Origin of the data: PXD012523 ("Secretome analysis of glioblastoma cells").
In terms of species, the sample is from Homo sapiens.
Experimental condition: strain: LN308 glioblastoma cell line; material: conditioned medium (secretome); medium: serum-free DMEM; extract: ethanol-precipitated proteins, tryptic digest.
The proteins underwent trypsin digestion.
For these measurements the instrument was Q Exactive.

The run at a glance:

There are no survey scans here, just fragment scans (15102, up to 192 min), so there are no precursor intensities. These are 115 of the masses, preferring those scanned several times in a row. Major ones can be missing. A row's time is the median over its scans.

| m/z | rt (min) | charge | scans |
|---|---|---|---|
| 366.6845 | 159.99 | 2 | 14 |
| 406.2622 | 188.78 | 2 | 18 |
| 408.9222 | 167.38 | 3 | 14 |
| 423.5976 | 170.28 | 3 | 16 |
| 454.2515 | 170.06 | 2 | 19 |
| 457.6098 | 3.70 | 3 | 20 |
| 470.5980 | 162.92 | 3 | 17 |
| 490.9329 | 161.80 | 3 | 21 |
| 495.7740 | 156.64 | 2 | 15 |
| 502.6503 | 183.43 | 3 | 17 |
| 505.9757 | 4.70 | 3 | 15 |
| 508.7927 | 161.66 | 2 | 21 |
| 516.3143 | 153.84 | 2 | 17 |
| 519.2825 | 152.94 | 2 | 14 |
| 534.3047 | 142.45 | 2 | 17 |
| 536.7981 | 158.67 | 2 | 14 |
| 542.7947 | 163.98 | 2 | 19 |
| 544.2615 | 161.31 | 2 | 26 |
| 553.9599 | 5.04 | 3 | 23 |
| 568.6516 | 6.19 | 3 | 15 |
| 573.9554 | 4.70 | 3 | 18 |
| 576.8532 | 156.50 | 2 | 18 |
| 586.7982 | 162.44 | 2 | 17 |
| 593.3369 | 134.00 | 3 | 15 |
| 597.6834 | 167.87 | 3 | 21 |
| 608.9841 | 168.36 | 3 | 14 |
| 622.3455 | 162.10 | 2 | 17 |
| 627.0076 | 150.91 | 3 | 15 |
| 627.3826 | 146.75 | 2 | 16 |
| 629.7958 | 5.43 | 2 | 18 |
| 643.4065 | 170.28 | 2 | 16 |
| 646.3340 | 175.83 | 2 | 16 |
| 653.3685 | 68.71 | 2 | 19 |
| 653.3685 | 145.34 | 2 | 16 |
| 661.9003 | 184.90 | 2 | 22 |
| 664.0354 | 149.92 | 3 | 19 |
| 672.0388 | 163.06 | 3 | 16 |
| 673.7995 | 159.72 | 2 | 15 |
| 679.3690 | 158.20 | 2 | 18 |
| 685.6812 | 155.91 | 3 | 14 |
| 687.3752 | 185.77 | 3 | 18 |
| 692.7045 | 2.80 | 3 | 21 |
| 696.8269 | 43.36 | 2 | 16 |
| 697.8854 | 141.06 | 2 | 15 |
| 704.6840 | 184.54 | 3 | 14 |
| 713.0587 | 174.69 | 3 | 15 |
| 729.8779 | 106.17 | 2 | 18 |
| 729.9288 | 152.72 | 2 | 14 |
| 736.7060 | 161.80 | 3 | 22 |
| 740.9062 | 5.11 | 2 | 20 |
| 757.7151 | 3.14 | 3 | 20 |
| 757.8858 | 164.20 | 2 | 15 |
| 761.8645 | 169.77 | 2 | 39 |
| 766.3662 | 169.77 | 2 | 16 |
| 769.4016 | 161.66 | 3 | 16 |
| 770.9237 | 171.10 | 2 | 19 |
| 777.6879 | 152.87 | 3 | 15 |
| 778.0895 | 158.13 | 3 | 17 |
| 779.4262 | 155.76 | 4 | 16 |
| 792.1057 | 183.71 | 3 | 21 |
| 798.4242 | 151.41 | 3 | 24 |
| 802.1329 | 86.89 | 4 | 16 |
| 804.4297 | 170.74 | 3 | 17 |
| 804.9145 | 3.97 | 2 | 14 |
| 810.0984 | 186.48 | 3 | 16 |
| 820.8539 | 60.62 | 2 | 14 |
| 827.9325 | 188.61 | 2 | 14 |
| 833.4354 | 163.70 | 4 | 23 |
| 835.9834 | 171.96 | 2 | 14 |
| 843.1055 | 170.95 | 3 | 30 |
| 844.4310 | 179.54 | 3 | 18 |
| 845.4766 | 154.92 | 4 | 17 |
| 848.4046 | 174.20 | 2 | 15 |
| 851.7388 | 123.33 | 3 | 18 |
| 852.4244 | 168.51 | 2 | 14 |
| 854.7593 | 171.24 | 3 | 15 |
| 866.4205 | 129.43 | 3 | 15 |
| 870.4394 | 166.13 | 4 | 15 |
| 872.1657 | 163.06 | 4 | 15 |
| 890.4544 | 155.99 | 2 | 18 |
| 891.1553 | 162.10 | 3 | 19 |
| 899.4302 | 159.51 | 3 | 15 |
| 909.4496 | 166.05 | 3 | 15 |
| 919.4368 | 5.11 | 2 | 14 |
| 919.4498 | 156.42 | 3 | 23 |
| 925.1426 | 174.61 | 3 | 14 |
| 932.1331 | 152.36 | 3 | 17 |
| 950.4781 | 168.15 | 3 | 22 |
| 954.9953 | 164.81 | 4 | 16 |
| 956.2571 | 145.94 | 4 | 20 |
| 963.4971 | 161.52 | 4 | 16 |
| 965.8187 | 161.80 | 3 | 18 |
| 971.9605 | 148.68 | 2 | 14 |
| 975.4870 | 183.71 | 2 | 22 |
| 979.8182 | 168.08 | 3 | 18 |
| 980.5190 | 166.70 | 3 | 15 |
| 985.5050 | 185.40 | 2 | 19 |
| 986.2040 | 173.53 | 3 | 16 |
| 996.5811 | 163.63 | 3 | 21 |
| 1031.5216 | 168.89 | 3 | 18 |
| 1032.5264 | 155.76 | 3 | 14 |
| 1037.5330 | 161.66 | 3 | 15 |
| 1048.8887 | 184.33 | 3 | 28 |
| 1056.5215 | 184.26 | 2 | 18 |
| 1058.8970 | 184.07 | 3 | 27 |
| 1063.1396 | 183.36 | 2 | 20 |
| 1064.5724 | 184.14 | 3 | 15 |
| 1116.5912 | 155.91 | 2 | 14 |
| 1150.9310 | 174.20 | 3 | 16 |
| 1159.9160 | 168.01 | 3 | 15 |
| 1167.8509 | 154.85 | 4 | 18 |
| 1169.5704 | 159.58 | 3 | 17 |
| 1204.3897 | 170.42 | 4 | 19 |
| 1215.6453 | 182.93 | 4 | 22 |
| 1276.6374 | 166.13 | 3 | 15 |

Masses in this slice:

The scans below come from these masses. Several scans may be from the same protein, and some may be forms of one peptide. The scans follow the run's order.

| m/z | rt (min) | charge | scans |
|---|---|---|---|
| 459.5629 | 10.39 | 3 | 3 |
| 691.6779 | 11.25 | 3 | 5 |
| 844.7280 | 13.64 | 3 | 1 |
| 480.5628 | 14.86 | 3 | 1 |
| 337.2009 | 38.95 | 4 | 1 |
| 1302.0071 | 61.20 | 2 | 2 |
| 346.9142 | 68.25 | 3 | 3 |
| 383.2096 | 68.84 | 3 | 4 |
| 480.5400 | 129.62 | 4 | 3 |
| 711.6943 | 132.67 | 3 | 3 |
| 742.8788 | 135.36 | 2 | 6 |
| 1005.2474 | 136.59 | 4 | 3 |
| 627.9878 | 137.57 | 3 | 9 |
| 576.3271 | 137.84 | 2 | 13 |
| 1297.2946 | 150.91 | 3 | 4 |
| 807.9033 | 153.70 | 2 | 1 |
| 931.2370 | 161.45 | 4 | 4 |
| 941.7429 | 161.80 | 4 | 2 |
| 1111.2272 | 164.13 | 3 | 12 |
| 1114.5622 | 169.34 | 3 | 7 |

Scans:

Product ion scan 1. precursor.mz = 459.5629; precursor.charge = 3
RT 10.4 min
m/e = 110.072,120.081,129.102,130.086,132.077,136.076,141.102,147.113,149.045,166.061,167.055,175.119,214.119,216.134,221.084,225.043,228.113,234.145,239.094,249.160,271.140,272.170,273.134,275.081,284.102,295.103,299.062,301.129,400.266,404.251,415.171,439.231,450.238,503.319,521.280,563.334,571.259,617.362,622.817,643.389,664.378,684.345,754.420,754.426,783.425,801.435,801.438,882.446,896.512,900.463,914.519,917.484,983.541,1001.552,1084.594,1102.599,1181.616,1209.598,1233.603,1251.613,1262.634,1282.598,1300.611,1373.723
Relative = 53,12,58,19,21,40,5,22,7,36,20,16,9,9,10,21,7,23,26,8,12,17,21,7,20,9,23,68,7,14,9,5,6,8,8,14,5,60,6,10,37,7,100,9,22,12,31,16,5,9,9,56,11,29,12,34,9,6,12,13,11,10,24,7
Peaks accounted for: imm. H 110.072, imm. Y 136.076, y_5+ 664.378, y_9+ 1102.599, y_8+ 1001.552, y_6-H2O+ 783.425, y_2+ 272.170, y_1+ 175.119, y_4+ 563.334, y_9-H2O+ 1084.594, y_6+ 801.435, y_8-H2O+ 983.541, y_10+ 1262.634, y_7+ 914.519, b_2+ 275.081, y_3+ 400.266, y_10-H2O++ 622.817, y_7-H2O+ 896.512, internal TSLH 439.231
Shortlist: {"NC[Carbamidomethyl]TSLHTYKPR": 0.99}

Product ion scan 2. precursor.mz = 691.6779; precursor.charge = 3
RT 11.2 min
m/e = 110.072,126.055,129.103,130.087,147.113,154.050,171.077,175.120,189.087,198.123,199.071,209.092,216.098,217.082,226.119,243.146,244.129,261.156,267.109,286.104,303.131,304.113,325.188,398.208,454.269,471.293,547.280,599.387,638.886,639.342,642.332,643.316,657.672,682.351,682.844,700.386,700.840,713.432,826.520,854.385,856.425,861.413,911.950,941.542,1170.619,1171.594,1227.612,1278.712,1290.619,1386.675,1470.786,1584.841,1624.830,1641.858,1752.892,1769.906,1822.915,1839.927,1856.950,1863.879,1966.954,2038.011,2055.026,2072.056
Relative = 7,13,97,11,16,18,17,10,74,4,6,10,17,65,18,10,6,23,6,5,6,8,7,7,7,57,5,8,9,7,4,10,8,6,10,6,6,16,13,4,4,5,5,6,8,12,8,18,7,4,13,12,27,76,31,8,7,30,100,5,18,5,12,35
Peaks accounted for: y_17+ 1856.950, y_1-H2O+ 129.103, y_15+ 1641.858, a_2+ 189.087, b_2+ 217.082, y_4+ 471.293, y_16-NH3+ 1752.892, y_17-NH3+ 1839.927, y_15-NH3+ 1624.830, y_2+ 261.156, internal SQ 216.098, y_1+ 147.113, y_6+ 713.432, y_7+ 826.520, y_13+ 1470.786, y_14+ 1584.841, y_1-NH3+ 130.087, y_2-H2O+ 243.146, y_5+ 599.387, y_16+ 1769.906, b_3+ 304.113, y_10+ 1170.619, y_4-NH3+ 454.269, internal PIN 325.188, y_12++ 700.386, b_2-H2O+ 199.071, y_8+ 941.542, y_2-NH3+ 244.129, b_3-H2O+ 286.104
Shortlist: {"SESQGNATKNDDLNKPINK": 0.99}

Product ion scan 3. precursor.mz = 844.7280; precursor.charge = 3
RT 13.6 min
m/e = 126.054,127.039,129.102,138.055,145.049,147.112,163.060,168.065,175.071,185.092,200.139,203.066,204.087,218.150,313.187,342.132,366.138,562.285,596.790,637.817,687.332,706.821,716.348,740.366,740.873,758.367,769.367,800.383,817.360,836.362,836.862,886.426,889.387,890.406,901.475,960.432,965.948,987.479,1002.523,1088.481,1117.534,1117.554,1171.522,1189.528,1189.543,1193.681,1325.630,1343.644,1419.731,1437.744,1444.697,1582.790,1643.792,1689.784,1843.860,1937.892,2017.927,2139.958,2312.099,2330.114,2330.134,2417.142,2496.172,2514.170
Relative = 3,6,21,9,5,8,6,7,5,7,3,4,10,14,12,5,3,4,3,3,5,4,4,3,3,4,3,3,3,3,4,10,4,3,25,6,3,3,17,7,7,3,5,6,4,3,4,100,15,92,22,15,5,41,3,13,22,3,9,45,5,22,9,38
Peaks accounted for: y_13+ 1343.644, y_23+ 2330.114, y_9+ 901.475, y_20+ 2017.927, y_14+ 1444.697, y_24+ 2417.142, y_1-H2O+ 129.102, y_10+ 1002.523, y_2+ 218.150, internal PSK 313.187, y_23-H2O+ 2312.099, y_1+ 147.112, internal SP 185.092, b_11+ 1088.481, b_10+ 960.432, b_12+ 1189.528, y_16+ 1643.792, b_12-H2O+ 1171.522, internal PED 342.132, a_2+ 175.071, y_6+ 562.285, b_2+ 203.066, b_9+ 889.387, y_13-H2O+ 1325.630, y_19++ 965.948, y_2-H2O+ 200.139, y_11+ 1117.554, y_18+ 1843.860
Shortlist: {"DSPSKSSAEAQTPEDTPNKSGAEAK": 0.99}

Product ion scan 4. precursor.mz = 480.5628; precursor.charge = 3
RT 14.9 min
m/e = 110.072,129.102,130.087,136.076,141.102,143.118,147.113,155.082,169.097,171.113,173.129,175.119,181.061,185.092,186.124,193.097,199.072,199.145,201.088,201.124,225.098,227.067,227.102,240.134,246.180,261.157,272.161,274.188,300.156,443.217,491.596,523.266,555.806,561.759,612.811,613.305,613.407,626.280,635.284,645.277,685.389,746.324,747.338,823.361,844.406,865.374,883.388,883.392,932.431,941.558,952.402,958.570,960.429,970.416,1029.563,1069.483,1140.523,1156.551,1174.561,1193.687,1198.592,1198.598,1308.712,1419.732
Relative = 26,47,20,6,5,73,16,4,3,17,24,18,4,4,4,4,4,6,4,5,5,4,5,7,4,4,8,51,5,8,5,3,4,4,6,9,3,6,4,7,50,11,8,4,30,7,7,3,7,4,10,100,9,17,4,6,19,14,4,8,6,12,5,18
Peaks accounted for: a_1+ 143.118, imm. H 110.072, y_10+ 1140.523, y_1+ 175.119, y_8+ 970.416, b_1+ 171.113, y_6+ 746.324, y_8-H2O+ 952.402, a_2+ 272.161, y_3+ 443.217, y_7+ 883.388, y_5+ 645.277, y_7-H2O+ 865.374, y_9+ 1069.483, y_11-H2O++ 626.280, b_2+ 300.156, y_11++ 635.284, y_10-H2O++ 561.759
Shortlist: {"[Carbamidomethyl]-LEAVSHTSDMHR": 0.85}

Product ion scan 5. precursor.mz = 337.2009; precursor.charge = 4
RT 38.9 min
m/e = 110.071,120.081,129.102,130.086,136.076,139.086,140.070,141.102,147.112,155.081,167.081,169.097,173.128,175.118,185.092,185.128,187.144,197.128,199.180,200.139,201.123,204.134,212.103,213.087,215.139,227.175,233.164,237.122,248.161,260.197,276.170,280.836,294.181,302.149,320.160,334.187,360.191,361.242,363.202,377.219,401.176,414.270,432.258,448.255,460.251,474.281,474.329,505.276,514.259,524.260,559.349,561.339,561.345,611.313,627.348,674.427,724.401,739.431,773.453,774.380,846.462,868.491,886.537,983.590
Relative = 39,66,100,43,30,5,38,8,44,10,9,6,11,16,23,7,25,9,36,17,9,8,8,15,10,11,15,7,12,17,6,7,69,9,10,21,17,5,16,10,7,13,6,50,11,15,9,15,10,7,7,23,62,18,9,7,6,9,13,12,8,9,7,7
Peaks accounted for: y_1-H2O+ 129.102, y_1+ 147.112, y_1-NH3+ 130.086, imm. Y 136.076, y_3++ 187.144, b_2+ 200.139, y_2+ 260.197, b_3+ 363.202, y_6+ 773.453, b_4+ 460.251, y_8+ 983.590, y_7+ 886.537, a_4+ 432.258
Shortlist: {"AKYPIREDLLK": 0.99}

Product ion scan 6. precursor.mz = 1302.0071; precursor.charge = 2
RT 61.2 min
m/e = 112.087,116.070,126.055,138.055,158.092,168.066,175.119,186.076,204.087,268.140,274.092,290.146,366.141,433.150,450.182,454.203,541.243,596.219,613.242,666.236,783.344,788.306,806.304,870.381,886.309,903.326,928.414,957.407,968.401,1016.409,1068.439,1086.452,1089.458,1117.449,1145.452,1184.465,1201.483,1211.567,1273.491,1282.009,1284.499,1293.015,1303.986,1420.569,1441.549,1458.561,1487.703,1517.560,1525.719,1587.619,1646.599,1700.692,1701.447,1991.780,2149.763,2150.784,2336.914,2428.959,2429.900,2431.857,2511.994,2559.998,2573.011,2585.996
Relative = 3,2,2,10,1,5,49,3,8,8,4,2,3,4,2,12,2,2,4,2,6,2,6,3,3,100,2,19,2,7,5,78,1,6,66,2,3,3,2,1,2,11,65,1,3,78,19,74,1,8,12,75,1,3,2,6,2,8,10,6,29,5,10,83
Peaks accounted for: b_8+ 903.326, y_12+ 1458.561, y_9+ 1086.452, y_14+ 1700.692, b_13+ 1517.560, b_10+ 1145.452, y_1+ 175.119, y_8+ 957.407, b_4+ 454.203, b_14+ 1646.599, p-H2O++ 1293.015, y_13+ 1587.619, b_2+ 268.140, b_9+ 1016.409, y_6+ 783.344, y_9-H2O+ 1068.439, y_3-NH3+ 433.150, y_4+ 613.242, b_8-NH3+ 886.309, y_10+ 1201.483, y_7+ 870.381, y_12-NH3+ 1441.549, imm. R-NH3 112.087, y_4-NH3+ 596.219, y_2+ 290.146, b_5+ 541.243, y_10-NH3+ 1184.465, y_3+ 450.182, b_7+ 788.306, y_1-NH3+ 158.092
Shortlist: {"[Gln->pyro-Glu]-QRGESC[Carbamidomethyl]SDLEPC[Carbamidomethyl]DESSGLYC[Carbamidomethyl]DR": 0.99}

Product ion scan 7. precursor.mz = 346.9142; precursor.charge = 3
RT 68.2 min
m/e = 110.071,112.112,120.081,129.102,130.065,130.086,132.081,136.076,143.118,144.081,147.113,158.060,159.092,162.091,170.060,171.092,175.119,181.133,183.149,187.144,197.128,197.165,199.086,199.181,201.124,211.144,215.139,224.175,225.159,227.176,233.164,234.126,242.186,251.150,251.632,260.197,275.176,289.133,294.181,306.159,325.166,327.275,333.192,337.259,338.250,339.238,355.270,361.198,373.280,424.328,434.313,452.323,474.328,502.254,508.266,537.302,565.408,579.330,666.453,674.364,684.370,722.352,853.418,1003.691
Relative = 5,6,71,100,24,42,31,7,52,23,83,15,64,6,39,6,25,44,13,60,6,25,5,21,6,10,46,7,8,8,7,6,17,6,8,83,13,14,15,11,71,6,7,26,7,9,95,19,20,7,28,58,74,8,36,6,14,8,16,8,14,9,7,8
Peaks accounted for: y_1-H2O+ 129.102, b_3+ 355.270, y_2+ 260.197, y_1+ 147.113, y_4+ 474.328, y_3++ 187.144, b_4+ 452.323, internal IT 215.139, y_1-NH3+ 130.086, b_4-H2O+ 434.313, b_3-H2O+ 337.259, internal LI-CO 199.181, y_3+ 373.280, b_2+ 242.186, b_6+ 666.453, b_5+ 565.408, internal IP-CO 183.149, internal IP 211.144, b_2-NH3+ 225.159, internal LI 227.176, a_4+ 424.328, b_2-H2O+ 224.175, a_3+ 327.275, internal IT-H2O 197.128
Shortlist: {"KLIPITIIK": 0.99}

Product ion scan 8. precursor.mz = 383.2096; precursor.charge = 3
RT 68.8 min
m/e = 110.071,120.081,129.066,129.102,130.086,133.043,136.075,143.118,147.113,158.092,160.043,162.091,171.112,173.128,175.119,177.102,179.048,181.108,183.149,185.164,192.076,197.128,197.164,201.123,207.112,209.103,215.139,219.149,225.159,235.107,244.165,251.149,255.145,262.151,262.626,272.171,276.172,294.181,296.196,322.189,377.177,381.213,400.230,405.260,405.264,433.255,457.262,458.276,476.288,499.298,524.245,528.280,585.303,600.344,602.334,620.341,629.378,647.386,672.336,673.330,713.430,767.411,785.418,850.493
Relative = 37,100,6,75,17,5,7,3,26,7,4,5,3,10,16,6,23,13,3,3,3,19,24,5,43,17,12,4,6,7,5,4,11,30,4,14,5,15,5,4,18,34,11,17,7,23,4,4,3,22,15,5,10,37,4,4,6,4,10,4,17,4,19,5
Peaks accounted for: imm. F 120.081, y_1-H2O+ 129.102, a_2+ 207.112, y_3+ 381.213, y_1+ 147.113, y_7+ 785.418, y_1-NH3+ 130.086, y_2+ 294.181, y_6+ 672.336, y_5+ 585.303, b_2+ 235.107, y_2-H2O+ 276.172, y_4+ 528.280, b_6+ 620.341, b_6-H2O+ 602.334, b_7+ 767.411, y_8++ 457.262, b_4-H2O+ 458.276, b_4+ 476.288
Shortlist: {"SFKLSGFSFK": 0.99}

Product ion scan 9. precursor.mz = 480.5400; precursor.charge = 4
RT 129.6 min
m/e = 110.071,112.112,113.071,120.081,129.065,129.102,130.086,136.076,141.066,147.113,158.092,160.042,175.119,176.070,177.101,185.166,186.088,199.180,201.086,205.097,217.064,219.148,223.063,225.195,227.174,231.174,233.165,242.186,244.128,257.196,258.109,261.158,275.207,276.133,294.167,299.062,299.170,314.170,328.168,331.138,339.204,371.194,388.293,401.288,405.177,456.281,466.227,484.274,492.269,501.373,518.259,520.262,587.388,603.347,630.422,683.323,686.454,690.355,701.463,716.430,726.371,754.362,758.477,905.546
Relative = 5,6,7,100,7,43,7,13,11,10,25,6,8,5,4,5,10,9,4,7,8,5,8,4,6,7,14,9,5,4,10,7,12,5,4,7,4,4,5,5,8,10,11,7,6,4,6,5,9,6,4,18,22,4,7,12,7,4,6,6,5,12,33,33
Peaks accounted for: imm. F 120.081, y_1-H2O+ 129.102, y_8+ 905.546, y_7+ 758.477, a_2+ 158.092, y_2+ 275.207, y_3+ 388.293, b_2+ 186.088, internal GAEI 371.194, internal GAE 258.109, y_1+ 147.113, y_1-NH3+ 130.086, y_5+ 630.422, y_4+ 501.373, y_6+ 701.463, internal FGAE 405.177, internal FGA 276.133, b_3+ 299.170, y_2-H2O+ 257.196, internal AEI 314.170
Shortlist: {"NAIDKLFVLFGAEILKK": 0.99}

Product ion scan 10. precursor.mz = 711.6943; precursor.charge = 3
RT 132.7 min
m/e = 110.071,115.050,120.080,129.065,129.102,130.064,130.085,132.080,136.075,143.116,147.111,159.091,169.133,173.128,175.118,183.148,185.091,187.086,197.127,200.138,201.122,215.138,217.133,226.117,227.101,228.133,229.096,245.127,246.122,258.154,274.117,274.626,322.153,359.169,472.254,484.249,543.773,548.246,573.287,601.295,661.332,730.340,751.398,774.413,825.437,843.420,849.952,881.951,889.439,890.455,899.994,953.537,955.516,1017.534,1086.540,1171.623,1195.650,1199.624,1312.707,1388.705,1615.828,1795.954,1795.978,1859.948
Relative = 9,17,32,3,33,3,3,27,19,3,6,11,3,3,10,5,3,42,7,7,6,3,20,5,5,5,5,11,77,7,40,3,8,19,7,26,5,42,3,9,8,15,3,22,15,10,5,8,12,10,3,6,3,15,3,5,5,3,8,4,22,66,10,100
Peaks accounted for: y_15+ 1859.948, a_2+ 246.122, y_15-CH4SO+ 1795.954, y_4+ 548.246, b_2+ 274.117, imm. F 120.080, y_4-CH4SO+ 484.249, y_13+ 1615.828, y_6+ 774.413, internal PF-CO 217.133, internal PFN 359.169, internal PFNLEE 730.340, y_7-CH4SO+ 825.437, y_8+ 1017.534, y_7+ 889.439, internal PF 245.127, imm. W 159.091, y_1+ 175.118, internal PFNLE 601.295, y_5+ 661.332, y_2+ 322.153, y_14++ 881.951, internal PFNL 472.254, y_2-CH4SO+ 258.154, internal NL-CO 200.138, y_8-CH4SO+ 953.537, y_14-CH4SO++ 849.952, internal PE 227.101, internal NL 228.133, y_11+ 1388.705, y_12++ 751.398, y_4++ 274.626
Shortlist: {"SWPFNLEEIKDLLPEM[Oxidation]R": 0.99}

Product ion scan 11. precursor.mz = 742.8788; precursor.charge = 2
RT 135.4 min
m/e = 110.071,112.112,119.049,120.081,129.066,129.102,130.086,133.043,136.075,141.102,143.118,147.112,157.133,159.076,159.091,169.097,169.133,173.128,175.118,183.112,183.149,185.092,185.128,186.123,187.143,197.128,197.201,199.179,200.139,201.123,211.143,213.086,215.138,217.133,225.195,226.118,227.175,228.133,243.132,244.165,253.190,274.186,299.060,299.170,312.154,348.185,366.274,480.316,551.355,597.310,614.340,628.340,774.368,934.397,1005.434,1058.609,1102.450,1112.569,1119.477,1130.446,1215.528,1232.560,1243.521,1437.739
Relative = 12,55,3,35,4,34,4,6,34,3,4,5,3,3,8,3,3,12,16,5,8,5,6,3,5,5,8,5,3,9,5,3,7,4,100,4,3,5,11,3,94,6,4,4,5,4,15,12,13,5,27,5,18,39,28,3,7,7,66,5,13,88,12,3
Peaks accounted for: a_2+ 225.195, b_2+ 253.190, y_10+ 1232.560, y_9+ 1119.477, a_1+ 112.112, y_7+ 934.397, y_8+ 1005.434, y_5+ 614.340, y_6+ 774.368, y_1+ 175.118, b_3+ 366.274, b_5+ 551.355, y_10-NH3+ 1215.528, b_4+ 480.316, imm. W 159.091, y_9-NH3+ 1102.450, y_2+ 274.186, imm. C(cam) 133.043, internal LL-CO 199.179, internal LN 228.133, y_5-NH3+ 597.310, internal LNA 299.170, internal LL 227.175, internal LN-CO 200.139
Shortlist: {"[Delta:H(2)C(2)]-ILLNAC[Carbamidomethyl]C[Carbamidomethyl]PGWVR": 0.85}

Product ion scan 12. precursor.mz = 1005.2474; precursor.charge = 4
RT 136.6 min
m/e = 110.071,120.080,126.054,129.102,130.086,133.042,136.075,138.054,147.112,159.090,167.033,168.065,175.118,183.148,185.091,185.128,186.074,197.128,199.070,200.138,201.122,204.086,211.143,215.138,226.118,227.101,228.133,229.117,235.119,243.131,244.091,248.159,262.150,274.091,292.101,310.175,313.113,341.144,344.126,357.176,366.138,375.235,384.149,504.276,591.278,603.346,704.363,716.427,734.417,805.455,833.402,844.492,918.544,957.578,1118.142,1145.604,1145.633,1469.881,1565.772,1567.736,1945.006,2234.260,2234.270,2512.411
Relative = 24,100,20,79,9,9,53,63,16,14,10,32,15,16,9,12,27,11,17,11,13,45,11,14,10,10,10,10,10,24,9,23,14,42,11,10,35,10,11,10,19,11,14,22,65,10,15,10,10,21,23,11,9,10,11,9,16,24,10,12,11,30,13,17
Peaks accounted for: imm. F 120.080, y_1-H2O+ 129.102, y_5+ 591.278, imm. Y 136.075, y_7+ 833.402, y_2+ 248.159, y_1+ 147.112, y_6+ 704.363, internal PMD 344.126, b_3+ 375.235, b_2-NH3+ 211.143, internal IEN 357.176, internal GGL 228.133, y_1-NH3+ 130.086
Shortlist: {"KVFVGGLSPDTSEEQIKEYFGAFGEIENIELPMDTK": 0.60}

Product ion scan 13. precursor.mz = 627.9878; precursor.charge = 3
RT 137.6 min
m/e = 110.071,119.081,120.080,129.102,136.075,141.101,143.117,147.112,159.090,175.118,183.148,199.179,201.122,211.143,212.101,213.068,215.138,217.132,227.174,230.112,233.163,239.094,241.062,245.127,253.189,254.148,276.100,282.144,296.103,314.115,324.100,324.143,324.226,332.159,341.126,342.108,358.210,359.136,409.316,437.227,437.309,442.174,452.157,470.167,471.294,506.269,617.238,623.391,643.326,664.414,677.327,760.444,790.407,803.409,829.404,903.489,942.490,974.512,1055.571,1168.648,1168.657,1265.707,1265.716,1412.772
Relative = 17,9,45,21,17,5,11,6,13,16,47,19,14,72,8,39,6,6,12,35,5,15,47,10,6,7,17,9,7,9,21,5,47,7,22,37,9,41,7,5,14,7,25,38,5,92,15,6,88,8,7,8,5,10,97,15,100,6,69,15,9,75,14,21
Peaks accounted for: y_7+ 942.490, y_6+ 829.404, y_4+ 506.269, y_5+ 643.326, internal PL 211.143, y_8+ 1055.571, internal PL-CO 183.148, internal PLI 324.226, b_2+ 241.062, imm. F 120.080, a_2+ 213.068, b_4+ 470.167, b_3+ 342.108, internal TQ 230.112, b_4-H2O+ 452.157, b_3-H2O+ 324.100, y_11+ 1412.772, internal LI-CO 199.179, imm. H 110.071, imm. Y 136.075, y_1+ 175.118, b_5+ 617.238, y_10+ 1265.716, internal PLIL 437.309, imm. W 159.090, internal LI 227.174, y_4-NH3++ 245.127, internal FPL 358.210, y_9+ 1168.657, a_3+ 314.115, internal PLILWH 760.444, internal TQ-H2O 212.101, internal PYA 332.159, a_4+ 442.174, internal PLILW 623.391, internal FPLI 471.294, internal WH 324.143, internal LWH 437.227
Shortlist: {"C[Pyro-carbamidomethyl]PTQFPLILWHPYAR": 0.75}

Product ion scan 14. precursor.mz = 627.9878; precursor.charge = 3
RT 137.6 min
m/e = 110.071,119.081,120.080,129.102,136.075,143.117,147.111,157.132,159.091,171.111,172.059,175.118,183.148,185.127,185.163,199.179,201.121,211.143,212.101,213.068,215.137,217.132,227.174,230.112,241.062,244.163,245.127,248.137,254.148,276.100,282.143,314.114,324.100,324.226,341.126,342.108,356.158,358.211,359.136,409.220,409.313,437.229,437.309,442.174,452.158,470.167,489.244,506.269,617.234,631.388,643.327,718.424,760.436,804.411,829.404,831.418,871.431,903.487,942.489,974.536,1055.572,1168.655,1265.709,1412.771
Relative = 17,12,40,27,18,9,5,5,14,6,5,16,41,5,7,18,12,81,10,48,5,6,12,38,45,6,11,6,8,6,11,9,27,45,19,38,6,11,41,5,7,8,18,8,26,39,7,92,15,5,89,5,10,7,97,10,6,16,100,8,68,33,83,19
Peaks accounted for: y_7+ 942.489, y_6+ 829.404, y_4+ 506.269, y_5+ 643.327, y_10+ 1265.709, internal PL 211.143, y_8+ 1055.572, internal PLI 324.226, b_3+ 359.136, internal PL-CO 183.148, imm. F 120.080, b_4+ 470.167, y_9+ 1168.655, b_4-H2O+ 452.158, b_3-H2O+ 341.126, y_11+ 1412.771, imm. Y 136.075, internal PLIL 437.309, internal LI-CO 199.179, imm. H 110.071, y_1+ 175.118, b_5+ 617.234, imm. W 159.091, internal LI 227.174, y_4-NH3++ 245.127, internal FPL 358.211, a_4+ 442.174, internal LWH 437.229, y_4-NH3+ 489.244, y_13-NH3++ 804.411, internal Q[Ammonia-loss]FP 356.158, y_3+ 409.220
Shortlist: {"C[Carbamidomethyl]PTQ[Ammonia-loss]FPLILWHPYAR": 0.70}

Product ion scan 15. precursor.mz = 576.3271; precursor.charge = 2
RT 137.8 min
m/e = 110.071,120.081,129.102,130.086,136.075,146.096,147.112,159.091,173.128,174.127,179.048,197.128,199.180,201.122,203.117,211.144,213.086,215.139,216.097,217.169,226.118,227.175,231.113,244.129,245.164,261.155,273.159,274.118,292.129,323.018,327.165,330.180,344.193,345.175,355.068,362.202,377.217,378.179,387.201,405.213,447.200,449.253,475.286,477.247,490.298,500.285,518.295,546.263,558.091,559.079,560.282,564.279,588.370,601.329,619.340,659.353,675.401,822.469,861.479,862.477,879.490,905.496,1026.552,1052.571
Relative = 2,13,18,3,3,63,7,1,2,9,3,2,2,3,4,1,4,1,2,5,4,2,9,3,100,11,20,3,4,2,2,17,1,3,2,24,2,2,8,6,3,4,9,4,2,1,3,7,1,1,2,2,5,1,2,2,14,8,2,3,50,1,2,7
Peaks accounted for: a_2+ 245.164, y_8+ 879.490, y_3+ 362.202, b_2+ 273.159, y_1-H2O+ 129.102, b_3+ 330.180, y_6+ 675.401, imm. F 120.081, y_2+ 261.155, y_4+ 475.286, y_7+ 822.469, y_1+ 147.112, internal GFSL 405.213, y_5+ 588.370, b_4+ 477.247, internal GFS 292.129, a_4+ 449.253, y_2-NH3+ 244.129, y_3-NH3+ 345.175, y_1-NH3+ 130.086, internal SL 201.122, internal GFS-H2O 274.118, b_5+ 564.279, b_6-H2O+ 659.353, y_8-H2O+ 861.479, internal TN 216.097, internal LI 227.175, y_9+ 1026.552, internal LI-CO 199.180, internal SL-CO 173.128, internal IT-H2O 197.128, y_3-H2O+ 344.193, internal IT 215.139
Shortlist: {"[Delta:H(2)C(2)]-VFGFSLITNK": 0.70}

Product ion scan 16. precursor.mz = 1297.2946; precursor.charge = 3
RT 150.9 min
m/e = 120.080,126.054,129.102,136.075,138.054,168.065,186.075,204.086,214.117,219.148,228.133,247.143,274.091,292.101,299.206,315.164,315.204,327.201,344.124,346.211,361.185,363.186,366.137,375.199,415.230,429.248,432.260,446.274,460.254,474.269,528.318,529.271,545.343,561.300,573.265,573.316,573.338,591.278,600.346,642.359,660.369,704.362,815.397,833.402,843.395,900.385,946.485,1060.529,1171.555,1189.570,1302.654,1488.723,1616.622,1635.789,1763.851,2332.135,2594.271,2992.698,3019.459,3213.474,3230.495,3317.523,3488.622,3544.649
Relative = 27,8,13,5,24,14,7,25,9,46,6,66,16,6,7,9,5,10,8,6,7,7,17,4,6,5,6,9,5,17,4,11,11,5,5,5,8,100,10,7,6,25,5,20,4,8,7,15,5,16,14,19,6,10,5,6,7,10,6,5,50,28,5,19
Peaks accounted for: y_5+ 591.278, b_2+ 247.143, y_28+ 3230.495, a_2+ 219.148, y_29+ 3317.523, imm. F 120.080, y_6+ 704.362, y_7+ 833.402, y_13+ 1488.723, y_32+ 3544.649, b_12+ 1189.570, b_11+ 1060.529, y_11+ 1302.654, y_1-H2O+ 129.102, a_6+ 545.343, y_14+ 1635.789, internal VGGL 327.201, internal VGG 214.117, internal GGLS 315.164, internal PMD 344.124, b_6+ 573.338, b_7-H2O+ 642.359, y_8+ 946.485, y_3+ 363.186, internal FVGG 361.185, b_3+ 346.211, b_7+ 660.369, a_5+ 432.260, internal NI 228.133, b_5+ 460.254, y_28-NH3+ 3213.474, y_16+ 1763.851, y_5-H2O+ 573.265, b_12-H2O+ 1171.555, imm. Y 136.075, y_7-H2O+ 815.397
Shortlist: {"VFVGGLSPDTSEEQIKEYFGAFGEIENIELPMDTK": 0.90}

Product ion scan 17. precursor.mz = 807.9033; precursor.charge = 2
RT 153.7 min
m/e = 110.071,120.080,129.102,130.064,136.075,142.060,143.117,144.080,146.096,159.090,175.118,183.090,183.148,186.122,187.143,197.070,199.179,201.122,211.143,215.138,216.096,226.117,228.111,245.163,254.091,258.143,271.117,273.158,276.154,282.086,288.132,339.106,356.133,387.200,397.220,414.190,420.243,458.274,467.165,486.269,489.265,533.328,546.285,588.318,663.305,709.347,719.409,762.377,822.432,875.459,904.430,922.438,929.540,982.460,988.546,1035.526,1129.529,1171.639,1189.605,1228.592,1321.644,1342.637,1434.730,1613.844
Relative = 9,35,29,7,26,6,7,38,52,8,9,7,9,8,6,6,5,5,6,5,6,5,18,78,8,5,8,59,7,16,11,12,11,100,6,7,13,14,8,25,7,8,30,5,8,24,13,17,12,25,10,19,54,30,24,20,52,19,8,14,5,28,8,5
Peaks accounted for: b_3+ 387.200, a_2+ 245.163, b_2+ 273.158, y_9+ 1129.529, imm. F 120.080, y_8+ 982.460, y_5+ 546.285, y_1-H2O+ 129.102, y_11+ 1342.637, imm. Y 136.075, b_4+ 486.269, y_6+ 709.347, a_4+ 458.274, y_10+ 1228.592, y_7+ 822.432, y_11-NH3++ 663.305, y_2+ 276.154, y_4+ 489.265, y_2-H2O+ 258.143, b_11-H2O+ 1321.644
Shortlist: {"[Delta:H(2)C(2)]-VFNVFC[Carbamidomethyl]LYGNVEK": 0.85}

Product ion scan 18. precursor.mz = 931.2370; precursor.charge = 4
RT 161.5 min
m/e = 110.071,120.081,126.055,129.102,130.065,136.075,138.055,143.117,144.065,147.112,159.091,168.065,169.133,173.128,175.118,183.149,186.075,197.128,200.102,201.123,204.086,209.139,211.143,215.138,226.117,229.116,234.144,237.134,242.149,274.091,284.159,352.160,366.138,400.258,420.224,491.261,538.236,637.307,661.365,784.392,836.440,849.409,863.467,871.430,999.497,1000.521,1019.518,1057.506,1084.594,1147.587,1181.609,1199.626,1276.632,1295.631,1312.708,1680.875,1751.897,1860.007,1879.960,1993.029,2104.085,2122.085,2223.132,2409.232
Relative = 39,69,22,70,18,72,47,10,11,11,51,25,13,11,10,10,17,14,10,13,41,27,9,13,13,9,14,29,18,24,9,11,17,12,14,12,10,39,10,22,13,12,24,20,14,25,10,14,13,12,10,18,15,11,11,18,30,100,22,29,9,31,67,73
Peaks accounted for: y_20+ 2409.232, imm. Y 136.075, y_1-H2O+ 129.102, imm. F 120.081, y_19+ 2223.132, imm. W 159.091, imm. H 110.071, b_5+ 637.307, y_18+ 2122.085, y_15+ 1751.897, y_17+ 1993.029, b_2+ 237.134, a_2+ 209.139, y_9+ 1000.521, y_8+ 863.467, y_16+ 1879.960, b_10+ 1199.626, y_14+ 1680.875, internal LQ 242.149, y_11+ 1276.632, b_8+ 999.497, y_3+ 420.224, y_2+ 234.144, b_7+ 836.440, internal LS 201.123, y_4+ 491.261, y_10+ 1147.587, internal LS-CO 173.128, y_1+ 147.112, b_11+ 1312.708, b_3+ 352.160, internal QA 200.102, b_10-H2O+ 1181.609, b_4+ 538.236, y_6+ 661.365, y_18-H2O+ 2104.085
Shortlist: {"HVDWVKAYLSIWTELQAYIKEFHTTGLAWSK at M+1": 0.99}

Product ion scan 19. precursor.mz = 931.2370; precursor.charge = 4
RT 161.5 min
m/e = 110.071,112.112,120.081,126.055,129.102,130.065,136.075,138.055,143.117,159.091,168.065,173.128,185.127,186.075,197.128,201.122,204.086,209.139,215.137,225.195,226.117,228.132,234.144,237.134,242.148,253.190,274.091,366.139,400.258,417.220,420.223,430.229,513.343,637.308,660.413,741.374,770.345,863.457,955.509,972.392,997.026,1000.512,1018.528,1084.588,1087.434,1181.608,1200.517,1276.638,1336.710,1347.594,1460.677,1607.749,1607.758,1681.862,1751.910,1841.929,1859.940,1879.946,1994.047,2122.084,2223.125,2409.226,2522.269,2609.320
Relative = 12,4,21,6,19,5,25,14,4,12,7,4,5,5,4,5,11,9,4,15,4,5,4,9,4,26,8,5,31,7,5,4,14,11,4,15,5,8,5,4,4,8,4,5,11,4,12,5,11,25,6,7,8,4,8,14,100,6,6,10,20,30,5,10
Peaks accounted for: y_20+ 2409.226, imm. Y 136.075, imm. F 120.081, y_19+ 2223.125, y_1-H2O+ 129.102, b_12-NH3++ 741.374, b_15+ 1841.929, imm. W 159.091, imm. H 110.071, b_5+ 637.308, y_22+ 2609.320, y_18+ 2122.084, b_2+ 237.134, a_2+ 209.139, y_9+ 1000.512, y_8+ 863.457, y_15+ 1751.910, y_16+ 1879.946, y_11+ 1276.638, y_21+ 2522.269, y_3+ 420.223, internal GLA 242.148, y_17++ 997.026, y_2+ 234.144, b_10-H2O+ 1181.608
Shortlist: {"HVDWVKAYLSIWTELQAYIKEFHTTGLAWSK at M+1": 0.99}

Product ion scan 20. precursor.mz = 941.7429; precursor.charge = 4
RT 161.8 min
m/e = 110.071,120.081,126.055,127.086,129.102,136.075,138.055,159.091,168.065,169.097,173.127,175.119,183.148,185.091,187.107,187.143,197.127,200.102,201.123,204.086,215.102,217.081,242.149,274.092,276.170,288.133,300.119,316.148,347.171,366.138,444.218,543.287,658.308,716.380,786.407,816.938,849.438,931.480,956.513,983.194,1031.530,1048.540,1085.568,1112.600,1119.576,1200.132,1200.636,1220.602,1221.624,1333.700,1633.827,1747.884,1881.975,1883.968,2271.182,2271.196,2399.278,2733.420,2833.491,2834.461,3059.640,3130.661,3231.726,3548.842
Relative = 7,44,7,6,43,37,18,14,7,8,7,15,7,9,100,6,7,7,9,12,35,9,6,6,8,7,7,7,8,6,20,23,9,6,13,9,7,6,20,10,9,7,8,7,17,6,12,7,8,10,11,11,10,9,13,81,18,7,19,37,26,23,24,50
Peaks accounted for: a_2+ 187.107, y_32+ 3548.842, imm. F 120.081, imm. Y 136.075, b_2+ 215.102, y_27+ 3059.640, y_29+ 3231.726, y_5+ 543.287, y_28+ 3130.661, y_4+ 444.218, y_9+ 956.513, y_25+ 2833.491, y_22+ 2399.278, y_10+ 1119.576, y_1+ 175.119, imm. W 159.091, y_21+ 2271.182, y_7+ 786.407, y_22++ iso1 1200.636, y_16+ 1747.884, y_12+ 1333.700, p++ 1881.975, y_15++ 816.938, internal VT 201.123, y_6+ 658.308, internal TD 217.081, b_10+ 1031.530, internal FK 276.170, y_3+ 347.171, internal VT-CO 173.127, internal VP 197.127, internal TW 288.133, b_3+ 316.148, y_22++ 1200.132
Shortlist: {"DVTDTTALITWFKPLAEIDGIELTYGIKDVPGDR at M+1": 0.99}

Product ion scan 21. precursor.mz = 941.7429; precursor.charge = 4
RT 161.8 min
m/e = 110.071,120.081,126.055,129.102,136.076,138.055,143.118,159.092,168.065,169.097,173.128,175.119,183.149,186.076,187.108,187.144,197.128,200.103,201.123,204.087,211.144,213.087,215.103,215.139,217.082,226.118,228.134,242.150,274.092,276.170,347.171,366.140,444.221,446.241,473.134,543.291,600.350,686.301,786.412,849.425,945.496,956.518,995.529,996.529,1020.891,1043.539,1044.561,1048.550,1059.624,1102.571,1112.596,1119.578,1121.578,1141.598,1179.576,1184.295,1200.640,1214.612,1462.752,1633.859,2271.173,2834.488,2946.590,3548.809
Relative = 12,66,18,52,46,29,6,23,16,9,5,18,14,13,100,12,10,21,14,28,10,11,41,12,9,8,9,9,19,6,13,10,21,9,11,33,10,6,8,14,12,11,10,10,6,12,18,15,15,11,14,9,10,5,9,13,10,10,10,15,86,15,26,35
Peaks accounted for: a_2+ 187.108, y_21+ 2271.173, imm. F 120.081, imm. Y 136.076, b_2+ 215.103, y_32+ 3548.809, y_5+ 543.291, y_26+ 2946.590, imm. W 159.092, y_4+ 444.221, y_1+ 175.119, internal PL-CO 183.149, internal VT 201.123, y_3+ 347.171, internal IT-CO 187.144, internal IT 215.139, y_9+ 956.518, y_10-NH3+ 1102.571, internal VP 197.128, y_18++ 995.529, y_13+ 1462.752, internal PL 211.144, internal TD 217.082, y_10+ 1119.578, y_7+ 786.412, internal FK 276.170, b_7-H2O+ 686.301, internal VT-CO 173.128
Shortlist: {"DVTDTTALITWFKPLAEIDGIELTYGIKDVPGDR at M+1": 0.90}

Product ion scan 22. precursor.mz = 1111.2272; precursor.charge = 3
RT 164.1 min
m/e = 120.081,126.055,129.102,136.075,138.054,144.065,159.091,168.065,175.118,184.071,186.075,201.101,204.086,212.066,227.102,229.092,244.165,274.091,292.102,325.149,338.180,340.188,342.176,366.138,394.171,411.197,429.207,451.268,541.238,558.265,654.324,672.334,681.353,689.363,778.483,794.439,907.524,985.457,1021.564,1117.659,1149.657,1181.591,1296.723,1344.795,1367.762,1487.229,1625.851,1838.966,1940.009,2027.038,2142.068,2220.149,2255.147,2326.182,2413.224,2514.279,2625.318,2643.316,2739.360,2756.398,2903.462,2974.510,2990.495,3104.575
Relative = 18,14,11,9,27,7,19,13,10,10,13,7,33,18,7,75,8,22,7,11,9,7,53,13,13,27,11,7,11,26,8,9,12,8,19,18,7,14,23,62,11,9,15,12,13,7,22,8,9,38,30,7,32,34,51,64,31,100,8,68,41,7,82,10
Peaks accounted for: y_23+ 2643.316, y_26+ 2990.495, b_2+ 229.092, y_24+ 2756.398, y_22+ 2514.279, b_3+ 342.176, y_21+ 2413.224, y_25+ 2903.462, y_17+ 2027.038, y_20+ 2326.182, y_19+ 2255.147, y_23-H2O+ 2625.318, y_18+ 2142.068, b_4-H2O+ 411.197, b_5-H2O+ 558.265, y_8+ 1021.564, y_13+ 1625.851, y_6+ 794.439, b_2-NH3+ 212.066, imm. F 120.081, y_10+ 1296.723, y_11+ 1367.762, y_5+ 681.353, b_3-NH3+ 325.149, b_4+ 429.207, y_9+ 1149.657, y_1+ 175.118, y_16+ 1940.009, y_2+ 338.180, imm. Y 136.075, b_6-NH3+ 672.334, y_15+ 1838.966, y_24-NH3+ 2739.360, b_6+ 689.363, y_26-NH3++ 1487.229, a_2+ 201.101, y_3+ 451.268, y_7+ 907.524
Shortlist: {"NNLSFIETSALDSTNVEEAFKNILTEIYR": 0.99}

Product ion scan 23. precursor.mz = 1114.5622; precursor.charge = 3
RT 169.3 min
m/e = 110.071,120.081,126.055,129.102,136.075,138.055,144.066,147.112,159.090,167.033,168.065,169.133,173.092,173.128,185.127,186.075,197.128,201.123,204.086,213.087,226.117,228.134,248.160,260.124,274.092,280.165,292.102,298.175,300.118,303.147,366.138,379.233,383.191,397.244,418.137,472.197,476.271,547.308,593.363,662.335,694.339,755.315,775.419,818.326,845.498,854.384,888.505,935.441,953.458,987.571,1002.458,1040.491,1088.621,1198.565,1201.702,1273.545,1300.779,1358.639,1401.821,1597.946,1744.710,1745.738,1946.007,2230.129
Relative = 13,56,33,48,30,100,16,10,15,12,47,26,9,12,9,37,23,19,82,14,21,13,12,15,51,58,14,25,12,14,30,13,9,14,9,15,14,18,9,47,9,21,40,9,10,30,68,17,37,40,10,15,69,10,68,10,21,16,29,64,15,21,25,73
Peaks accounted for: y_10+ 1088.621, y_8+ 888.505, y_11+ 1201.702, y_15+ 1597.946, internal PVT-H2O 280.165, y_1-H2O+ 129.102, y_6+ 662.335, y_7+ 775.419, y_9+ 987.571, b_10+ 953.458, b_9+ 854.384, y_13+ 1401.821, internal PVT 298.175, b_8+ 755.315, y_12+ 1300.779, y_5+ 547.308, b_10-H2O+ 935.441, b_11+ 1040.491, b_3+ 260.124, y_4+ 476.271, internal PVTV 397.244, internal SPD 300.118, y_2+ 248.160, b_13+ 1198.565, y_1+ 147.112, b_2+ 173.092, internal PGEV 383.191, internal C[Carbamidomethyl]AAD 418.137
Shortlist: {"TASPDPGEVVSSAC[Carbamidomethyl]AADEPVTVLTVILDADLTK": 0.99}

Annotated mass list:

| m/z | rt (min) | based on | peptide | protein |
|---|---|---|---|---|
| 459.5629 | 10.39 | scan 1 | NC[Carbamidomethyl]TSLHTYKPR | CCN3 |
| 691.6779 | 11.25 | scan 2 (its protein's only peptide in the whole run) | SESQGNATKNDDLNKPINK | PDS5A (rests on one peptide) |
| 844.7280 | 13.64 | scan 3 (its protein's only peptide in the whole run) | DSPSKSSAEAQTPEDTPNKSGAEAK | TGOLN2 (rests on one peptide) |
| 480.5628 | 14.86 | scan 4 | [Carbamidomethyl]-LEAVSHTSDMHR | CAP1 |
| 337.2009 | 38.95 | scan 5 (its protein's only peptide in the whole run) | AKYPIREDLLK | DERA (rests on one peptide) |
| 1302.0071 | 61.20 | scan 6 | [Gln->pyro-Glu]-QRGESC[Carbamidomethyl]SDLEPC[Carbamidomethyl]DESSGLYC[Carbamidomethyl]DR | CCN3 |
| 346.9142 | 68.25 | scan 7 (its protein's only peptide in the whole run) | KLIPITIIK | ABI3BP (rests on one peptide) |
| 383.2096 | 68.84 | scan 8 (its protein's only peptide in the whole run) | SFKLSGFSFK | MARCKS (rests on one peptide) |
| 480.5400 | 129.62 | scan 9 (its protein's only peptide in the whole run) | NAIDKLFVLFGAEILKK | TALDO1 (rests on one peptide) |
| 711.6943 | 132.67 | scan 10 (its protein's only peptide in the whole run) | SWPFNLEEIKDLLPEM[Oxidation]R | RNASET2 (rests on one peptide) |
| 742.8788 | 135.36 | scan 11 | [Delta:H(2)C(2)]-ILLNAC[Carbamidomethyl]C[Carbamidomethyl]PGWVR | CBR1 |
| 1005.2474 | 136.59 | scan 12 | KVFVGGLSPDTSEEQIKEYFGAFGEIENIELPMDTK (uncertain) | HNRNPDL, if the peptide is right |
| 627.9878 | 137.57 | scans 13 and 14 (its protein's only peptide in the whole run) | C[Pyro-carbamidomethyl]PTQFPLILWHPYAR (uncertain) | NIBAN2, if the peptide is right (rests on one peptide) |
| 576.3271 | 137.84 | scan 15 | [Delta:H(2)C(2)]-VFGFSLITNK (uncertain) | PNP, if the peptide is right |
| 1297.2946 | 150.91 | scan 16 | VFVGGLSPDTSEEQIKEYFGAFGEIENIELPMDTK | HNRNPDL |
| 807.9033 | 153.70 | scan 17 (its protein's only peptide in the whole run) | [Delta:H(2)C(2)]-VFNVFC[Carbamidomethyl]LYGNVEK | HNRNPL (rests on one peptide) |
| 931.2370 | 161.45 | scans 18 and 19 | HVDWVKAYLSIWTELQAYIKEFHTTGLAWSK at M+1 | CAP1 |
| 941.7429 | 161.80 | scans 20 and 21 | DVTDTTALITWFKPLAEIDGIELTYGIKDVPGDR at M+1 | TNC |
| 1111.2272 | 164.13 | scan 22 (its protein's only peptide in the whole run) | NNLSFIETSALDSTNVEEAFKNILTEIYR | RAB11B (rests on one peptide) |
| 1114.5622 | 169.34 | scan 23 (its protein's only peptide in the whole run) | TASPDPGEVVSSAC[Carbamidomethyl]AADEPVTVLTVILDADLTK | DAG1 (rests on one peptide) |

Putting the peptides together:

- Scans 1 and 6: 2 peptides of CCN family member 3 (CCN3, P48745). These scans cover residues 70-91 and 280-290 of its 357 residues.
- Scans 4, 18 and 19: 2 peptides of Adenylyl cyclase-associated protein 1 (CAP1, Q01518). These scans cover residues 18-29 and 179-209 of its 475 residues.